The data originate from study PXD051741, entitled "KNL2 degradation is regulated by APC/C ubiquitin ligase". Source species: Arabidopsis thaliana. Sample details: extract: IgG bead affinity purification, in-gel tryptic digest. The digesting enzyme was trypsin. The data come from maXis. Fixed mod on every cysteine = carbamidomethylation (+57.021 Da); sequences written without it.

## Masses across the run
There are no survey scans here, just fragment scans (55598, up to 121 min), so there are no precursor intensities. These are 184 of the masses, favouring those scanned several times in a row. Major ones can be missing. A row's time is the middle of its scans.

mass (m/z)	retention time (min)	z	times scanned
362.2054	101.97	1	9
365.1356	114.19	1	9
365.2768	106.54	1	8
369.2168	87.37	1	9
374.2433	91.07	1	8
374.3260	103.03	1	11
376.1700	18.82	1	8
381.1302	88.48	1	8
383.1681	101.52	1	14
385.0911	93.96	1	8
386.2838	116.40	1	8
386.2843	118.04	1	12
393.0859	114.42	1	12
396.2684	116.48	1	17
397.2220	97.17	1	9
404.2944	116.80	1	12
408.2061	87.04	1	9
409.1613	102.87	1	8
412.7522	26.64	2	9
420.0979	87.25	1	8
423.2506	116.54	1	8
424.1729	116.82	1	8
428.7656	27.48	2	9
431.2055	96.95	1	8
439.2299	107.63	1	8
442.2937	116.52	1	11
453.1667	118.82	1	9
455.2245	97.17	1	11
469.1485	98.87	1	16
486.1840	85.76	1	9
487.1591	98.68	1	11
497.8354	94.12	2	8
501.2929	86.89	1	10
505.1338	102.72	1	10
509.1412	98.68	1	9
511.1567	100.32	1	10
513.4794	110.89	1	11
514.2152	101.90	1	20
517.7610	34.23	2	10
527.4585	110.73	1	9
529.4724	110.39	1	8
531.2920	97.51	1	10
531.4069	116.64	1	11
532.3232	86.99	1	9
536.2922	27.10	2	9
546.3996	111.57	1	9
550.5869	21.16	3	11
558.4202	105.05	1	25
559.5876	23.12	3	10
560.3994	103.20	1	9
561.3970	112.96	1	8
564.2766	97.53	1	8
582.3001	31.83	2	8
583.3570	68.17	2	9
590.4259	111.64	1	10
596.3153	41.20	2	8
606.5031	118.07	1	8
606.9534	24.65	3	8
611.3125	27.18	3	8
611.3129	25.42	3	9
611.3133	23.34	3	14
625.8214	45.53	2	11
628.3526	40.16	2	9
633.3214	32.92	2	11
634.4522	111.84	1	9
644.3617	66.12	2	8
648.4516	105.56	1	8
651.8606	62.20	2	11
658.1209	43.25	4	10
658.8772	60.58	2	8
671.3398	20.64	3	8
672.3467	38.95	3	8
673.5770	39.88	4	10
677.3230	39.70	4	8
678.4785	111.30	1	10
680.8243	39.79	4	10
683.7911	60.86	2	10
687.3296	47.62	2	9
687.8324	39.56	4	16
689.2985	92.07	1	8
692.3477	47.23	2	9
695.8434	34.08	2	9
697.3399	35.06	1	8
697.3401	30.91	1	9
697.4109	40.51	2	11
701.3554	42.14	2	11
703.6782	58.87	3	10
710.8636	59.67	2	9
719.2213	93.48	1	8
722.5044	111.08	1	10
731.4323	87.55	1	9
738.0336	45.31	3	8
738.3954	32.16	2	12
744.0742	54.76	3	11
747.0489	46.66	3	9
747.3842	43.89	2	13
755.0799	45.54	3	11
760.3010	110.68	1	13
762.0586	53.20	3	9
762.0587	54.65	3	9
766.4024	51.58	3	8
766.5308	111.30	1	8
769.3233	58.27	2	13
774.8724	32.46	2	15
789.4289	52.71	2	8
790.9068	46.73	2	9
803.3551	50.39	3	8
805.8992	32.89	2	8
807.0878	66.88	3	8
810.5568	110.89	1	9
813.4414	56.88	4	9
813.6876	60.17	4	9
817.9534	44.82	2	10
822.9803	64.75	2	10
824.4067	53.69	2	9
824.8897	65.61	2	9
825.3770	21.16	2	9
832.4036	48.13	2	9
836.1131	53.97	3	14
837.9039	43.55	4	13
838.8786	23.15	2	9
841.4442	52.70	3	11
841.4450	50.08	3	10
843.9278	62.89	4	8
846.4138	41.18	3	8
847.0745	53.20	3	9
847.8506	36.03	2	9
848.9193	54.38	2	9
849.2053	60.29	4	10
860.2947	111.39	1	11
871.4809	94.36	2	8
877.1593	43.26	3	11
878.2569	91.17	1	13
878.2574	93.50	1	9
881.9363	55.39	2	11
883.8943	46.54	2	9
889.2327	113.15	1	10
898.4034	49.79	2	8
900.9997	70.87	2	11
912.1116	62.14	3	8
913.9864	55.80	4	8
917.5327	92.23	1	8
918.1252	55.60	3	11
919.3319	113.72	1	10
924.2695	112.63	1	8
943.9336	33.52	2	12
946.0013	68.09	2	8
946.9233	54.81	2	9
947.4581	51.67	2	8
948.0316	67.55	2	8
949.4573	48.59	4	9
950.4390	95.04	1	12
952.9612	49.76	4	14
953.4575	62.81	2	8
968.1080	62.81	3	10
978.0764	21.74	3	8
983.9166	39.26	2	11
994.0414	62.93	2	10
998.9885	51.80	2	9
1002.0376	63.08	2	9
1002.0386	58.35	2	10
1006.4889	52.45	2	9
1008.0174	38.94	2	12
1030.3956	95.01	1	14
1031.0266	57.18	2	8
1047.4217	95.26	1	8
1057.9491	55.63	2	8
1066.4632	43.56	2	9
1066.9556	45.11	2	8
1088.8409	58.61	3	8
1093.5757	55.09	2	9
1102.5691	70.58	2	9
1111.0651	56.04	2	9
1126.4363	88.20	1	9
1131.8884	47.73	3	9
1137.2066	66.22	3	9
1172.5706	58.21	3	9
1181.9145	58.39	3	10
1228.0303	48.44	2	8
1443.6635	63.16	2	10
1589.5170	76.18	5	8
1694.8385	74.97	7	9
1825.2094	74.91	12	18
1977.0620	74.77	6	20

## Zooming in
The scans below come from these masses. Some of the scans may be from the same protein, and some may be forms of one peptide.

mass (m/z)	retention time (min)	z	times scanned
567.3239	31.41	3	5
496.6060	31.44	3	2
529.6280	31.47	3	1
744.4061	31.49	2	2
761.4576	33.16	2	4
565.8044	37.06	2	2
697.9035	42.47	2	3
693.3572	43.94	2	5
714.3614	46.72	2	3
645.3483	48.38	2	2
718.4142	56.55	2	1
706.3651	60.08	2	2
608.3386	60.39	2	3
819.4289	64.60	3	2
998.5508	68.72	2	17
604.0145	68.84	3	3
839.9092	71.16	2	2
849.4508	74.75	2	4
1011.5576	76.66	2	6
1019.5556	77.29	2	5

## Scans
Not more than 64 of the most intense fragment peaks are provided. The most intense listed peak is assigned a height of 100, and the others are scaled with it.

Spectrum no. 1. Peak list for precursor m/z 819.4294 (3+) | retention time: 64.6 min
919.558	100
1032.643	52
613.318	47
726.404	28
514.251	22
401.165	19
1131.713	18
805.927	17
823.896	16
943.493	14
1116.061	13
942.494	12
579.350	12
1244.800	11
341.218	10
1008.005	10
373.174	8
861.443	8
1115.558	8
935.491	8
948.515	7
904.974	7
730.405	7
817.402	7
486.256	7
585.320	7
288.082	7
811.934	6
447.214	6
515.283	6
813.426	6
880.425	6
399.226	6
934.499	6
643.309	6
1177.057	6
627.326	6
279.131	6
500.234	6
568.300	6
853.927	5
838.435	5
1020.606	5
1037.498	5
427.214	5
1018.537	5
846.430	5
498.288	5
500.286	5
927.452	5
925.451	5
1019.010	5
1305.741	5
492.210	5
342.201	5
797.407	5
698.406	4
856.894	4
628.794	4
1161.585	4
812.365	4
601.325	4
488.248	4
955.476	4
First choice: LLSQEFQPSVEHLISFLPESR (prob. 0.90)
Labelled peaks:
488.25 y4+
601.33 y5+
797.41 y14-NH3++
805.93 y14++
813.43 precursor-H2O+++
846.43 b7+
861.44 y15-NH3++
934.50 y16-H2O++
943.49 b8+
948.52 y8+
1008.01 y17++
1115.56 y19++
1116.06 y19++ isotope

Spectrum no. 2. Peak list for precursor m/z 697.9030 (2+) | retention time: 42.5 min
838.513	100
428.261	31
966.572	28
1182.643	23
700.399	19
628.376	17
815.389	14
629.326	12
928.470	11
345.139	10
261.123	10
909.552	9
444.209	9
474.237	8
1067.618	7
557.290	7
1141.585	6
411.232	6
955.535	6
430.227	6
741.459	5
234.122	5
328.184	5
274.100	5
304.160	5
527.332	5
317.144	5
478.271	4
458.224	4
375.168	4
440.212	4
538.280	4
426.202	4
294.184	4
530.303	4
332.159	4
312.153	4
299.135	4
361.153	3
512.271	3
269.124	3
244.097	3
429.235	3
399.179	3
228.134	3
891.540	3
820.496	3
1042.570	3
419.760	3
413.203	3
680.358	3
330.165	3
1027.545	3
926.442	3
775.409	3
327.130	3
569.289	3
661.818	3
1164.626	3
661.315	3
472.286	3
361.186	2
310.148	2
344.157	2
First choice: VLN(deam)TGAPITVPVGR (prob. 0.99)
Labelled peaks:
274.10 int N(deam)TG
312.15 int LN(deam)T-H2O
328.18 b3+
330.17 int LN(deam)T
345.14 int N(deam)TGA
419.76 y8++
428.26 y4+
429.24 b4+
527.33 y5+
557.29 b6+
628.38 y6+
741.46 y7+
820.50 y8-H2O+
838.51 y8+
891.54 y9-H2O+
909.55 y9+
966.57 y10+
1067.62 y11+
1164.63 y12-H2O+
1182.64 y12+

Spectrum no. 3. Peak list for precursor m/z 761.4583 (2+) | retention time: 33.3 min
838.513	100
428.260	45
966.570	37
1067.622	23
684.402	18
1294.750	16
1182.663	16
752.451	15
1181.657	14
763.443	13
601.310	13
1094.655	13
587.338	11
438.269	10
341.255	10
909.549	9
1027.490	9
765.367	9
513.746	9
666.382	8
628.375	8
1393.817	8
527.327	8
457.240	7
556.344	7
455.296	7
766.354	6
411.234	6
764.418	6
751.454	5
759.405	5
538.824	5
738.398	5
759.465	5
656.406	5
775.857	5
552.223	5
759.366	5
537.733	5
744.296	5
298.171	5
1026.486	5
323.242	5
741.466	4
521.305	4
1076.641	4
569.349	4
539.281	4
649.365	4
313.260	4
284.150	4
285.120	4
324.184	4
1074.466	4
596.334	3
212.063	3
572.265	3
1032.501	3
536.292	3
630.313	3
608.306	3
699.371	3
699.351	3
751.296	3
Against scan 2, the neutral mass is about 127.11 Da heavier. Recurring here: that scan's y4+, y5+, y6+, y7+, y8+, y9+, y10+ and y11+. Shifted by that mass: that scan's b3+ to 455.30 (b4+ here), b4+ to 556.34 (b5+ here), b6+ to 684.40 (b7+ here).
First choice: KVLNTGAPITVPVGR (prob. 0.99)
Labelled peaks:
313.26 a3+
323.24 b3-H2O+
341.26 b3+
411.23 y4-NH3+
428.26 y4+
438.27 b4-NH3+
455.30 b4+
527.33 y5+
538.82 b11-H2O++
556.34 b5+
596.33 b6-NH3+
628.38 y6+
656.41 a7+
684.40 b7+
741.47 y7+
752.45 precursor-H2O++
763.44 b8-H2O+
838.51 y8+
909.55 y9+
966.57 y10+
1067.62 y11+
1076.64 b11-H2O+
1094.66 b11+
1181.66 y12+
1182.66 y12+ isotope
1294.75 y13+
1393.82 y14+

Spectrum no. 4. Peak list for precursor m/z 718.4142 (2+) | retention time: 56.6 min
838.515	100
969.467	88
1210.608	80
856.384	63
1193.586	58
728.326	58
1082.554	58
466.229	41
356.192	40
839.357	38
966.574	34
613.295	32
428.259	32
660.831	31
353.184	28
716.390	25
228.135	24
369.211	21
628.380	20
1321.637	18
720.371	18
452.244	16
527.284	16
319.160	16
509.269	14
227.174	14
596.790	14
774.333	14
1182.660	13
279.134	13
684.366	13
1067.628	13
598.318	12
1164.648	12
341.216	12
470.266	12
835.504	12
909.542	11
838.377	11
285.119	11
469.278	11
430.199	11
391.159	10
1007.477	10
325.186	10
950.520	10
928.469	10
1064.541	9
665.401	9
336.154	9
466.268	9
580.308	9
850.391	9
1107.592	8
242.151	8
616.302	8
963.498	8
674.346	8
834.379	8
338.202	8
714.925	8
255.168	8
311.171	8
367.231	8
Against scan 2, the neutral mass is about 41.02 Da heavier. The peaks in common include that scan's y4+, y6+, y8+, y9+, y10+ and y11+. Shifted by that mass: scan 2's b3+ to 369.21, b4+ to 470.27, b6+ to 598.32.
First choice: (ac)-VLNTGAPITVPVGR (prob. 0.80)
Labelled peaks:
227.17 a2+
255.17 b2+
341.22 a3+
369.21 b3+
428.26 y4+
452.24 b4-H2O+
470.27 b4+
509.27 b5-H2O+
527.28 b5+
580.31 b6-H2O+
598.32 b6+
628.38 y6+
838.52 y8+
909.54 y9+
966.57 y10+
1067.63 y11+
1164.65 y12-NH3+

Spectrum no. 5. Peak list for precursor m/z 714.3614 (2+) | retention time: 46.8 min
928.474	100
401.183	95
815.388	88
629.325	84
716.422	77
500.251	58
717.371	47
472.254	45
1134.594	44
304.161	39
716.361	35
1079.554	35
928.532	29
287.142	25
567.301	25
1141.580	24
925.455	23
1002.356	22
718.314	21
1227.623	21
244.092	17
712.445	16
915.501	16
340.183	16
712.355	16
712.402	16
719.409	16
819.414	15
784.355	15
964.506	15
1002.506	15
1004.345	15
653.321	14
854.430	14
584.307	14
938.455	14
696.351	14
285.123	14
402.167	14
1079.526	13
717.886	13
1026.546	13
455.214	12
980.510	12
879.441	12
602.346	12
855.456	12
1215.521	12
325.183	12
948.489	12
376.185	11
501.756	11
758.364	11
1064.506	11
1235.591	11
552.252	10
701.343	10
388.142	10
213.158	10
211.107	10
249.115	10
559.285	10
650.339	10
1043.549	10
First choice: (+26)-IM(ox)NVLGEPIDER (prob. 0.90)
Labelled peaks:
287.14 b2+
304.16 y2+
340.18 int EPI
401.18 b3+
455.21 int EPID
472.25 a4+
500.25 b4+
629.33 y5+
758.36 y6+
815.39 y7+
928.47 y8+
1141.58 y10+
1235.59 b11-H2O+

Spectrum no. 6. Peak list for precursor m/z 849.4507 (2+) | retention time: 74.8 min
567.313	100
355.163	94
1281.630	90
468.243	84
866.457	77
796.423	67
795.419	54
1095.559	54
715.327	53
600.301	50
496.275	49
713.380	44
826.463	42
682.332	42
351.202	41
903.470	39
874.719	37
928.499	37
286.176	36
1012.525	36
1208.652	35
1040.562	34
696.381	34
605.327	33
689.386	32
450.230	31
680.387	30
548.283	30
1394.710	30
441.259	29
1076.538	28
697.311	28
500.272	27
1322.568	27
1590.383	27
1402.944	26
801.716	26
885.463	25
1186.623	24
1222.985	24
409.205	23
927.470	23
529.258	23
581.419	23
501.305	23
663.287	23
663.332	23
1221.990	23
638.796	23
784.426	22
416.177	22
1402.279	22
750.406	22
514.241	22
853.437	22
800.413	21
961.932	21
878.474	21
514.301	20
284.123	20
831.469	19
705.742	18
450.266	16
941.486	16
First choice: DAPALVDLATGQEILAT (prob. 0.98)
Labelled peaks:
284.12 b3+
286.18 y3-H2O+
355.16 b4+
416.18 int TGQE
450.23 b5-H2O+
468.24 b5+
496.28 int PALVD
567.31 b6+
682.33 b7+
713.38 y7-H2O+
795.42 b8+
866.46 b9+
885.46 y9-H2O+
903.47 y9+
1281.63 b13+
1394.71 b14+

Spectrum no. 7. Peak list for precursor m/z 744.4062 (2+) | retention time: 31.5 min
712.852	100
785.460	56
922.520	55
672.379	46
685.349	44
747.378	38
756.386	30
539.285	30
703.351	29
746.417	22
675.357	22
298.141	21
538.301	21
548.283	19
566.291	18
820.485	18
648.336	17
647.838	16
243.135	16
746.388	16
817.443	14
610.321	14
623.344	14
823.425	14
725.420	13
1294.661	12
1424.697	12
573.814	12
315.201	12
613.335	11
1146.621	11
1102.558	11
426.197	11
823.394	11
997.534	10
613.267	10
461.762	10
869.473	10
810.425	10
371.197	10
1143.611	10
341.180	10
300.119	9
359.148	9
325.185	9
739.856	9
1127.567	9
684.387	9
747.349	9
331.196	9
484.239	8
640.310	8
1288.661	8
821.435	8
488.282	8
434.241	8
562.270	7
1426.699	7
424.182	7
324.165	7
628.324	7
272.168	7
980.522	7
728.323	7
First choice: LEVSHHLGQNVVR (prob. 0.85)
Labelled peaks:
243.14 b2+
324.17 int VSH
461.76 y8++
538.30 a5+
548.28 b5-H2O+
566.29 b5+
573.81 y10++
623.34 y11++
648.34 b12-H2O++
672.38 y6+
675.36 a6+
685.35 b6-H2O+
703.35 b6+
785.46 y7+
922.52 y8+
1146.62 y10+

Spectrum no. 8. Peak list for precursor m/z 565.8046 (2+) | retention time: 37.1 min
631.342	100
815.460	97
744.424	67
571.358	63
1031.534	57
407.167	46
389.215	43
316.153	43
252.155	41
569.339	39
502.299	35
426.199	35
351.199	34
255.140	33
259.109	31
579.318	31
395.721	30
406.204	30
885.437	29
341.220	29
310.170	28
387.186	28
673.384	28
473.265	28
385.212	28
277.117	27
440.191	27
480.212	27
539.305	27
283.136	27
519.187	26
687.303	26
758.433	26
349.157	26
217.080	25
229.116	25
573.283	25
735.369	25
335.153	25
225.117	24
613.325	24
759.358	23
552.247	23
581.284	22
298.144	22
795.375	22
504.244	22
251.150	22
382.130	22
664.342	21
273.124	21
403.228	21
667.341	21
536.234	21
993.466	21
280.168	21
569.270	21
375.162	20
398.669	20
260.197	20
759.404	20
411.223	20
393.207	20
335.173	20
First choice: VSEALELVDR (prob. 0.95)
Labelled peaks:
298.14 b3-H2O+
316.15 b3+
387.19 b4+
389.22 y3+
502.30 y4+
613.33 y5-H2O+
631.34 y5+
744.42 y6+
815.46 y7+
1031.53 y9+

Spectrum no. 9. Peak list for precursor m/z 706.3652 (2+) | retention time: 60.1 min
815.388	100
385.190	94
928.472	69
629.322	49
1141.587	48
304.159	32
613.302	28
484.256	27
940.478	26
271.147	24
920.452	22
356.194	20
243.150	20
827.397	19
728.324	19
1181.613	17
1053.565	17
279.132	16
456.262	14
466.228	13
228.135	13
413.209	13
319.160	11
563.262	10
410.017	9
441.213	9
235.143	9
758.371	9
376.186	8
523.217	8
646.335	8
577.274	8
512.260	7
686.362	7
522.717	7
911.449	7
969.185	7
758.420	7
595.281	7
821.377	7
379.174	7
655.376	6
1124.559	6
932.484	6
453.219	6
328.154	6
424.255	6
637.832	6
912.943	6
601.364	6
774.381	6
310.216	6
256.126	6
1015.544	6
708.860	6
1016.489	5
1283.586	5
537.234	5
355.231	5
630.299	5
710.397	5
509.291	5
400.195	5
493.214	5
Against scan 5, the neutral mass is about 15.99 Da lighter. Shared peaks include scan 5's y2+, y5+, y6+, y7+, y8+ and y10+. Moved by the same mass: that scan's b2+ to 271.15, b3+ to 385.19, b4+ to 484.26.
First choice: (+26)-IMNVLGEPIDER (prob. 0.85)
Labelled peaks:
243.15 a2+
271.15 b2+
304.16 y2+
385.19 b3+
456.26 a4+
484.26 b4+
629.32 y5+
758.37 y6+
815.39 y7+
911.45 y8-NH3+
928.47 y8+
1124.56 y10-NH3+
1141.59 y10+

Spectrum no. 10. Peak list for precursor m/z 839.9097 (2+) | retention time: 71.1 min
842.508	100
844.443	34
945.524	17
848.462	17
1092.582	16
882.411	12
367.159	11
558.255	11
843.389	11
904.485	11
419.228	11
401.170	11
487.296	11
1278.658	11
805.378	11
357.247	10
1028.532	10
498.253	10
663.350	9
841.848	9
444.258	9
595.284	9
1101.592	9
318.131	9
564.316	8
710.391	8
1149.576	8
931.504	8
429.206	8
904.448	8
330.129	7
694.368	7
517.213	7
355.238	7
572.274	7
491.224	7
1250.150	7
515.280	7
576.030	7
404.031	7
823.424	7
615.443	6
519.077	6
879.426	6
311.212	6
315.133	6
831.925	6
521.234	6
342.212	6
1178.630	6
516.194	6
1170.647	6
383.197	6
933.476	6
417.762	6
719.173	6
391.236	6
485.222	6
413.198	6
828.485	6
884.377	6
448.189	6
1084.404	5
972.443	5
First choice: VDDAWDLFCSLPLK (prob. 0.90)
Labelled peaks:
330.13 b3+
357.25 y3+
401.17 b4+
1092.58 y9+
1278.66 y10+

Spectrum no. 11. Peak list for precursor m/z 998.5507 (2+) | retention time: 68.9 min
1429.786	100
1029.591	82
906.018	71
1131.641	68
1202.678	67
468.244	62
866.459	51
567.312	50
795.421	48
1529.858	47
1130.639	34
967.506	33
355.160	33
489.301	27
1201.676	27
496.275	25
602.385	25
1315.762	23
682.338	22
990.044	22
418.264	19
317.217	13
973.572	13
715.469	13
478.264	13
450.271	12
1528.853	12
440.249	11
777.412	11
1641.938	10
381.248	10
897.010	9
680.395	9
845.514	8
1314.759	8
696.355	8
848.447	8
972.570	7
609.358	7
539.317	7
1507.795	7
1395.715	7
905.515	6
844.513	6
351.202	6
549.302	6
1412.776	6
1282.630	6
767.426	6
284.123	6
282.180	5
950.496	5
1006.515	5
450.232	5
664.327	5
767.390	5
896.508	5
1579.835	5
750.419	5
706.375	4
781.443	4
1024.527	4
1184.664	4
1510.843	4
Compared with scan 6, this peptide measures about 298.20 Da heavier. Shared peaks include scan 6's b3+, b4+, b5+, b6+, b7+, b8+ and b9+. Moved by the same mass: that scan's y9+ to 1201.68 (y12+ here).
First choice: DAPALVDLATGQEILATGIK (prob. 0.99)
Labelled peaks:
282.18 int PAL
284.12 b3+
317.22 y3+
355.16 b4+
381.25 int PALV
418.26 y4+
440.25 a5+
450.23 b5-H2O+
468.24 b5+
489.30 y5+
496.28 int PALVD
539.32 a6+
549.30 b6-H2O+
567.31 b6+
602.39 y6+
609.36 int PALVDL
664.33 b7-H2O+
682.34 b7+
715.47 y7+
767.43 a8+
777.41 b8-H2O+
795.42 b8+
844.51 y8+
848.45 b9-H2O+
866.46 b9+
896.51 y18-H2O++
897.01 y18-NH3++
905.52 y18++
967.51 b10+
972.57 y9+
990.04 precursor-NH3++
1006.52 b11-H2O+
1024.53 b11+
1029.59 y10+
1130.64 y11+
1201.68 y12+
1314.76 y13+
1429.79 y14+
1507.80 b15+
1510.84 y15-H2O+
1528.85 y15+
1641.94 y16+

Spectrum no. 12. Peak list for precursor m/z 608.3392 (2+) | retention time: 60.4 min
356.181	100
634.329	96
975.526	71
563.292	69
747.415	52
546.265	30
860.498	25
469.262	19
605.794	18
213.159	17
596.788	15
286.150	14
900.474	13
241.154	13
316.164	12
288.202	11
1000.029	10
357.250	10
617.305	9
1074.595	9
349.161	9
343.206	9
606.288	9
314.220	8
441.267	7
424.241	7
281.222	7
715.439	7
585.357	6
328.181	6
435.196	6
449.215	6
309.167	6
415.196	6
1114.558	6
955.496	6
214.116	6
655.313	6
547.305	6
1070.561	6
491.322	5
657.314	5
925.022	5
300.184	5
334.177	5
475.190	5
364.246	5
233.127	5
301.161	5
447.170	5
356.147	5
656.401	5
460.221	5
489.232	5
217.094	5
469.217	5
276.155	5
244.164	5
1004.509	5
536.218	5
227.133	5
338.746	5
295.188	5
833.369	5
First choice: (ac)-VVDLLAPYQR (prob. 0.85)
Labelled peaks:
213.16 a2+
241.15 b2+
286.15 y2-NH3+
356.18 b3+
441.27 a4+
449.22 y3-NH3+
460.22 int APYQ
469.26 b4+
546.27 y4-NH3+
563.29 y4+
617.31 y5-NH3+
634.33 y5+
747.42 y6+
860.50 y7+
975.53 y8+
1074.60 y9+

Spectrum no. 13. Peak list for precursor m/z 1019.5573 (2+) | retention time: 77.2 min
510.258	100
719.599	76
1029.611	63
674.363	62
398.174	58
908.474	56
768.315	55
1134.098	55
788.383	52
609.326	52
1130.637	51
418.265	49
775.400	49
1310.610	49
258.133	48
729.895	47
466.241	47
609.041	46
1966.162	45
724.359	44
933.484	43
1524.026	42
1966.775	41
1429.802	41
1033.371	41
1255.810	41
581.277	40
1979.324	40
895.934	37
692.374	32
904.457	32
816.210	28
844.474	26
First choice: (ac)-DAPALVDLATGQEILATGIK (prob. 0.35)
Labelled peaks:
418.27 y4+
510.26 b5+
609.33 b6+
724.36 b7+
908.47 b9+
1029.61 y10+
1130.64 y11+
1429.80 y14+

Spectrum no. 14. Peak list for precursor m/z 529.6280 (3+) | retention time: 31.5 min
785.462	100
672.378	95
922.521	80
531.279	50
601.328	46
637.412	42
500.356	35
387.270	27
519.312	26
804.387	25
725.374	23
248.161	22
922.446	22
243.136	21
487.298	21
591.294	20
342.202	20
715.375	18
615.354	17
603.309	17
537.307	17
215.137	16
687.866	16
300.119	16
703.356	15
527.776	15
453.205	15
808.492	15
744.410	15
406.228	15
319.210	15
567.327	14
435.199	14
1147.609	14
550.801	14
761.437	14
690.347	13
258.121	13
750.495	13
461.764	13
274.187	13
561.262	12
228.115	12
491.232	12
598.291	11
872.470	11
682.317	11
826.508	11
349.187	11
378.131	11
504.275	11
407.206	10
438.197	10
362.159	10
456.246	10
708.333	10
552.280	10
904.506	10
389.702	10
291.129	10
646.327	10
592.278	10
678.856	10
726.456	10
Relative to scan 7, this peptide measures about 99.06 Da heavier. The peaks in common include that scan's y6+, y7+, y8+ and y8++. Moved by the same mass: scan 7's b2+ to 342.20 (b3+ here).
First choice: VLEVSHHLGQNVVR (prob. 0.99)
Labelled peaks:
274.19 y2+
342.20 b3+
362.16 int SHH
453.21 int EVSH
461.76 y8++
487.30 y4+
550.80 b10++
615.35 y5+
672.38 y6+
678.86 y12-H2O++
687.87 y12++
744.41 y13++
785.46 y7+
922.52 y8+

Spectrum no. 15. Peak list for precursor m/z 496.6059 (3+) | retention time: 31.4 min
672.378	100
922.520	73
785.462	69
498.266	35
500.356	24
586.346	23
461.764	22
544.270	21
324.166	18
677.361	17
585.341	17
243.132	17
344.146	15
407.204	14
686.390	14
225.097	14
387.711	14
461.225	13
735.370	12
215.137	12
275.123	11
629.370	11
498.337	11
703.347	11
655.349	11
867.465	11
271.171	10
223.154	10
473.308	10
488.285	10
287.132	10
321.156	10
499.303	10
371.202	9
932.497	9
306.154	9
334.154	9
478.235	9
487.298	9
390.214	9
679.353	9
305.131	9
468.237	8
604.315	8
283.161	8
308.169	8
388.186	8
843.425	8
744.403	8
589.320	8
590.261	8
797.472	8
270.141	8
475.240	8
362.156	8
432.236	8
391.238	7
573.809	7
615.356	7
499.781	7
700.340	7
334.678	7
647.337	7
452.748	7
Same neutral mass as scan 7, at another charge and at about the same time. The peaks in common include that scan's b2+, b6+, y6+, y7+, y8+, y8++ and y10++.
First choice: LEVSHHLGQNVVR (prob. 0.99)
Labelled peaks:
215.14 a2+
243.13 b2+
306.15 int VSH-H2O
308.17 int HLG
324.17 int VSH
344.15 int SHH-H2O
362.16 int SHH
461.23 int VSHH
461.76 y8++
475.24 int SHHL
487.30 y4+
573.81 y10++
615.36 y5+
655.35 y6-NH3+
672.38 y6+
679.35 y12-NH3++
703.35 b6+
744.40 precursor++
785.46 y7+
922.52 y8+

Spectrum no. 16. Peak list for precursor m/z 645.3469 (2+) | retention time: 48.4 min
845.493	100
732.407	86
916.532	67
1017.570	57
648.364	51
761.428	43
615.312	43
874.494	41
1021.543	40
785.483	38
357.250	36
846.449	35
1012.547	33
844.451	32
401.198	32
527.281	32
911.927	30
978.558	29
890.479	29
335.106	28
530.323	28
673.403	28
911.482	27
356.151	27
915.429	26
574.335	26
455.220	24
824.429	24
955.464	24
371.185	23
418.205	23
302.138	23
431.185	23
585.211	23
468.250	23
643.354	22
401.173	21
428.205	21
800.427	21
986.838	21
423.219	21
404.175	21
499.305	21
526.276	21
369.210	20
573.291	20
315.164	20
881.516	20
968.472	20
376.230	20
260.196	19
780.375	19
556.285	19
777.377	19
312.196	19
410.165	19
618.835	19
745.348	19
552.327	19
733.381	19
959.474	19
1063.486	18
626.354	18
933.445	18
First choice: SGQTALAMELLR (prob. 0.90)
Labelled peaks:
356.15 b4-H2O+
530.32 y4+
643.35 y5-H2O+
732.41 y6+
845.49 y7+
916.53 y8+
1017.57 y9+

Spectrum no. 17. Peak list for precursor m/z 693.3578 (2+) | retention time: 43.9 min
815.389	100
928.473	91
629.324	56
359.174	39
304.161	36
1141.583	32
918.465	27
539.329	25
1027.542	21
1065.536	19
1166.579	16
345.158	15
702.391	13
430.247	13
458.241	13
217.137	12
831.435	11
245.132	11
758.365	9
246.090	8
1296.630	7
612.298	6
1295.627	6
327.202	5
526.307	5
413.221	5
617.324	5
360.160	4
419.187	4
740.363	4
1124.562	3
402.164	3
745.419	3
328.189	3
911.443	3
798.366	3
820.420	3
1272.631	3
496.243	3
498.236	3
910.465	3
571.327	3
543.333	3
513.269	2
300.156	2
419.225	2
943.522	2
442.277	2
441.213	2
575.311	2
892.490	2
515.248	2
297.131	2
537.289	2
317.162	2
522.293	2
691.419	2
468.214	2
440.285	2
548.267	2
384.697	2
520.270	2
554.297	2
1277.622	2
Relative to scan 9, this peptide measures about 26.01 Da lighter. The peaks in common include scan 9's y2+, y5+, y6+, y7+, y8+ and y10+. Moved by the same mass: that scan's b2+ to 245.13, b3+ to 359.17, b4+ to 458.24.
First choice: IMNVLGEPIDER (prob. 0.99)
Labelled peaks:
217.14 a2+
245.13 b2+
246.09 int MN
300.16 int LGE
304.16 y2+
327.20 int NVL
345.16 int MNV
359.17 b3+
402.16 y3-NH3+
419.19 y3+
430.25 a4+
441.21 b4-NH3+
458.24 b4+
515.25 y4-NH3+
543.33 a5+
554.30 b5-NH3+
571.33 b5+
612.30 y5-NH3+
629.32 y5+
740.36 b7-NH3+
758.37 y6+
798.37 y7-NH3+
815.39 y7+
910.47 y8-H2O+
911.44 y8-NH3+
928.47 y8+
1027.54 y9+
1065.54 b10-NH3+
1124.56 y10-NH3+
1141.58 y10+
1272.63 y11+

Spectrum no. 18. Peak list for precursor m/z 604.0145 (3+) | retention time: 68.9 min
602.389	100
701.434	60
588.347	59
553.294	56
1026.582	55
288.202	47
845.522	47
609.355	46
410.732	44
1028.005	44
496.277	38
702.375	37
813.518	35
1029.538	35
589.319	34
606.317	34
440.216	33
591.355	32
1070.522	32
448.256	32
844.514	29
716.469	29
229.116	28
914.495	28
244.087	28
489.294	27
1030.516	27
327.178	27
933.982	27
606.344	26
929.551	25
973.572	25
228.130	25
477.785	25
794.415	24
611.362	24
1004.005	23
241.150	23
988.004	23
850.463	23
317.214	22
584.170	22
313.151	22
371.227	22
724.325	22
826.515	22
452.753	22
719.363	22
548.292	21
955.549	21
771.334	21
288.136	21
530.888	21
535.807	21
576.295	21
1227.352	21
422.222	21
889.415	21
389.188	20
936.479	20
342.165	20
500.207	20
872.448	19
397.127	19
Compared with scan 11, this peptide measures about 186.07 Da lighter. Recurring here: that scan's y3+, y5+, y6+ and y8+. Moved by the same mass: that scan's b7+ to 496.28 (b5+ here), b8+ to 609.36 (b6+ here).
First choice: PALVDLATGQEILATGIK (prob. 0.80)
Labelled peaks:
317.21 y3+
477.79 y9-H2O++
489.29 y5+
496.28 b5+
591.36 b6-H2O+
602.39 y6+
609.36 b6+
826.52 y8-H2O+
844.51 y8+
955.55 y9-NH3+

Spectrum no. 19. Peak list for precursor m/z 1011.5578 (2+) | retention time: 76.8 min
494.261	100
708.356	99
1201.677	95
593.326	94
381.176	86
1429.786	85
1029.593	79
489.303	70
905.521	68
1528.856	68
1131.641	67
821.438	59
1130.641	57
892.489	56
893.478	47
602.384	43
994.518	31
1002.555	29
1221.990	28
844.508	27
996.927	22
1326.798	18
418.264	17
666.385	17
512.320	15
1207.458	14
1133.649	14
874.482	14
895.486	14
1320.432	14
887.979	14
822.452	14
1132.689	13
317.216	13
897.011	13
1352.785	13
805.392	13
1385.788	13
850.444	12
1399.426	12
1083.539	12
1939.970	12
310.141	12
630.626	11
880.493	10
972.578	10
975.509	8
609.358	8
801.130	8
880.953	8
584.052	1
Against scan 11, this peptide measures about 26.01 Da heavier. The peaks in common include scan 11's y8+, y9+, y10+, y11+, y12+, y14+, y15+ and y18++. Moved by the same mass: scan 11's b3+ to 310.14, b4+ to 381.18, b5+ to 494.26, b6+ to 593.33, b7+ to 708.36.
First choice: (+26)-DAPALVDLATGQEILATGIK (prob. 0.85)
Labelled peaks:
310.14 b3+
317.22 y3+
381.18 b4+
418.26 y4+
489.30 y5+
494.26 b5+
593.33 b6+
602.38 y6+
609.36 int PALVDL
708.36 b7+
821.44 b8+
844.51 y8+
897.01 y18-NH3++
905.52 y18++
972.58 y9+
975.51 b10-H2O+
1002.56 precursor-H2O++
1029.59 y10+
1130.64 y11+
1131.64 y11+ isotope
1201.68 y12+
1429.79 y14+
1528.86 y15+

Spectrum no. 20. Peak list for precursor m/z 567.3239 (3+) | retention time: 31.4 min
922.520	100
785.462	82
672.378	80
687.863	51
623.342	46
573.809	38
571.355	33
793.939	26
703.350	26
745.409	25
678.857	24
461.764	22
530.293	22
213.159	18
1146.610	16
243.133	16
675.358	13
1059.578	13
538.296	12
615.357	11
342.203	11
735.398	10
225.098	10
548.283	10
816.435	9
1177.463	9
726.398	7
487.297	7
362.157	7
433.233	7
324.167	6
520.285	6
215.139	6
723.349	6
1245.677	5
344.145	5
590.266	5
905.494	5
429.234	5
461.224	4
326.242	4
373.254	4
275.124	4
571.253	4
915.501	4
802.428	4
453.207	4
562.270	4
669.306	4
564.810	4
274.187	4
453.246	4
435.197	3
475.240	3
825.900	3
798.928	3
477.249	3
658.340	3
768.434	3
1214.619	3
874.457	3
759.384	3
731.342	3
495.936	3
Compared with scan 14, this peptide measures about 113.09 Da heavier. Recurring here: scan 14's y2+, y4+, y5+, y6+, y7+, y8+, y8++ and y12++.
First choice: LVLEVSHHLGQNVVR (prob. 0.99)
Labelled peaks:
213.16 b2+
215.14 int LE-CO
225.10 int SH
243.13 int LE
274.19 y2+
275.12 int HH
324.17 int VSH
326.24 b3+
342.20 int VLE
344.15 int SHH-H2O
362.16 int SHH
373.25 y3+
429.23 int LEVS
453.21 int EVSH
453.25 y8-NH3++
461.22 int VSHH
461.76 y8++
475.24 int SHHL
487.30 y4+
530.29 y9++
573.81 y10++
615.36 y5+
623.34 y11++
672.38 y6+
678.86 y12-H2O++
687.86 y12++
735.40 y13-H2O++
768.43 y7-NH3+
785.46 y7+
793.94 y14++
905.49 y8-NH3+
915.50 b8+
922.52 y8+
1059.58 y9+
1146.61 y10+
1245.68 y11+

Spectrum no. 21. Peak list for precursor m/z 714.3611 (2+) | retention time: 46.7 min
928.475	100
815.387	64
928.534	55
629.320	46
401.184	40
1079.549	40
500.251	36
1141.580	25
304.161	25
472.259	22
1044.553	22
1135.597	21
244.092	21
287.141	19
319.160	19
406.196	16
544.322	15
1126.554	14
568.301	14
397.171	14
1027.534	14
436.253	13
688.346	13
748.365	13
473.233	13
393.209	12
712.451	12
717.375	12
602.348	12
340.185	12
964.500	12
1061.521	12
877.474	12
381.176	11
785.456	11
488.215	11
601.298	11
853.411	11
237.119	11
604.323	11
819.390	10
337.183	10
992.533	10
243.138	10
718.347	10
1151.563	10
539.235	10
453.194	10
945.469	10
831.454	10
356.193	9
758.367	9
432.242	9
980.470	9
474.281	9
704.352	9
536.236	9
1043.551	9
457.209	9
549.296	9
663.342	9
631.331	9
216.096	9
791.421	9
The same precursor as scan 5 and at about the same time. Recurring here: scan 5's b3+, b4+, y2+, y5+, y6+, y7+, y8+ and y10+.
First choice: (+26)-IM(ox)NVLGEPIDER (prob. 0.90)
Labelled peaks:
287.14 b2+
304.16 y2+
340.19 int EPI
401.18 b3+
436.25 b4-CH4SO+
472.26 a4+
500.25 b4+
629.32 y5+
758.37 y6+
815.39 y7+
928.48 y8+
1027.53 y9+
1141.58 y10+

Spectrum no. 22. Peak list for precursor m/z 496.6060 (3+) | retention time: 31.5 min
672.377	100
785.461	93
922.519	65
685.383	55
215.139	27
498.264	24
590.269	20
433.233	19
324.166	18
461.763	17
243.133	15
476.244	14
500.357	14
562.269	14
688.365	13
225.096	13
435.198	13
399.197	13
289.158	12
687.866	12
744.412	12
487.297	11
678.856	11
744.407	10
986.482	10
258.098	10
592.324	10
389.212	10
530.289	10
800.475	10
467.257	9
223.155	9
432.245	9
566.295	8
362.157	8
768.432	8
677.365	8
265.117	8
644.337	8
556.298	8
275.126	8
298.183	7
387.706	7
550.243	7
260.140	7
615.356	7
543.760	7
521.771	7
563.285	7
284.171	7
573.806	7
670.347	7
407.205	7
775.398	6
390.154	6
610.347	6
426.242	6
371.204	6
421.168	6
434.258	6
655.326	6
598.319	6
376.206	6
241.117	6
Same precursor as scan 15 and at about the same time. The peaks in common include that scan's b2+, y4+, y5+, y6+, y7+, y8+, y8++ and y10++.
First choice: LEVSHHLGQNVVR (prob. 0.99)
Labelled peaks:
215.14 a2+
225.10 int SH
243.13 b2+
275.13 int HH
324.17 int VSH
362.16 int SHH
399.20 int GQNV
461.76 y8++
487.30 y4+
530.29 y9++
566.30 b5+
573.81 y10++
615.36 y5+
672.38 y6+
678.86 y12-H2O++
687.87 y12++
688.37 y12++ isotope
744.41 precursor++
768.43 y7-NH3+
785.46 y7+
922.52 y8+

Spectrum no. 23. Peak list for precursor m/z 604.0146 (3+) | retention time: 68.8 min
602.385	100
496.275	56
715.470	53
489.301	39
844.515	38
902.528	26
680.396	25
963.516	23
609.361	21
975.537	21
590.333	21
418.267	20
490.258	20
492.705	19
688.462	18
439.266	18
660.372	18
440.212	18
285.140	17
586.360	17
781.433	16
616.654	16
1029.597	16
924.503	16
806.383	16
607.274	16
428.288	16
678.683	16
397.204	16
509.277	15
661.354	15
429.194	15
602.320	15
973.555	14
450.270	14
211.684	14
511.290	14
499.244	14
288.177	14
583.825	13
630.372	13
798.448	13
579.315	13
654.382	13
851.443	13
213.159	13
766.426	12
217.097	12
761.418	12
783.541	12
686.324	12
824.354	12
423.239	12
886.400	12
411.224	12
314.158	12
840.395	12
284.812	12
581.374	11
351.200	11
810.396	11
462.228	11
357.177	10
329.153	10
Against scan 11, the neutral mass is about 186.06 Da lighter. Shared peaks include that scan's y4+, y5+, y6+, y7+, y8+ and y10+. Moved by the same mass: scan 11's b7+ to 496.28 (b5+ here), b8+ to 609.36 (b6+ here), b9+ to 680.40 (b7+ here), b10+ to 781.43 (b8+ here).
First choice: PALVDLATGQEILATGIK (prob. 0.99)
Labelled peaks:
418.27 y4+
489.30 y5+
496.28 b5+
602.39 y6+
609.36 b6+
680.40 b7+
715.47 y7+
781.43 b8+
844.52 y8+
1029.60 y10+

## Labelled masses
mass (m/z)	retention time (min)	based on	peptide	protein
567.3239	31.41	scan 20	LVLEVSHHLGQNVVR	At5g08670 (or a close relative)
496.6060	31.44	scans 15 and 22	LEVSHHLGQNVVR	At5g08670 (or a close relative)
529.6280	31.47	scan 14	VLEVSHHLGQNVVR	At5g08670 (or a close relative)
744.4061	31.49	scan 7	LEVSHHLGQNVVR	At5g08670 (or a close relative)
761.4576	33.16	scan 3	KVLNTGAPITVPVGR	At5g08670 (or a close relative)
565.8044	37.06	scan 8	VSEALELVDR	At1g12300 (or a close relative)
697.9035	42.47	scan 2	VLN(deam)TGAPITVPVGR	At5g08670 (or a close relative)
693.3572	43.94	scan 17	IMNVLGEPIDER	At5g08670 (or a close relative)
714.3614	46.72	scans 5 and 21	(+26)-IM(ox)NVLGEPIDER	At5g08670 (or a close relative)
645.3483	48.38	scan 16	SGQTALAMELLR	At1g12300 (or a close relative)
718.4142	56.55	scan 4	(ac)-VLNTGAPITVPVGR (uncertain)	At5g08670 (or a close relative), if the peptide is right
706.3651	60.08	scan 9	(+26)-IMNVLGEPIDER	At5g08670 (or a close relative)
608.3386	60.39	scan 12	(ac)-VVDLLAPYQR	At5g08670 (or a close relative)
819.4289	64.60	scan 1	LLSQEFQPSVEHLISFLPESR	RH8
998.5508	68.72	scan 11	DAPALVDLATGQEILATGIK	At5g08670 (or a close relative)
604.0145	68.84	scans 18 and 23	PALVDLATGQEILATGIK	At5g08670 (or a close relative)
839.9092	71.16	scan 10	VDDAWDLFCSLPLK	At1g12300 (or a close relative)
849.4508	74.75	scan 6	DAPALVDLATGQEILAT	At5g08670 (or a close relative)
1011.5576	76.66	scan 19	(+26)-DAPALVDLATGQEILATGIK	At5g08670 (or a close relative)
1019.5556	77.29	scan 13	(ac)-DAPALVDLATGQEILATGIK (only a guess)	At5g08670 (or a close relative), if the peptide is right

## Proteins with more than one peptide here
- Scans 2, 3, 5, 6, 7, 9, 11, 12, 14, 15, 17, 19, 20, 21, 22 and 23: 10 peptides of ATP synthase subunit beta-1, mitochondrial (At5g08670, P83483). These scans cover residues 120-134, 149-163, 169-180 and 194-223 of its 556 residues. Each could also come from a close relative. Scans 4, 13 and 18 may belong here too.
- Scans 8, 10 and 16: 3 peptides of Pentatricopeptide repeat-containing protein At1g12300, mitochondrial (At1g12300, Q0WKV3). These scans cover residues 174-183, 241-252 and 524-537 of its 637 residues. Each could also come from a close relative.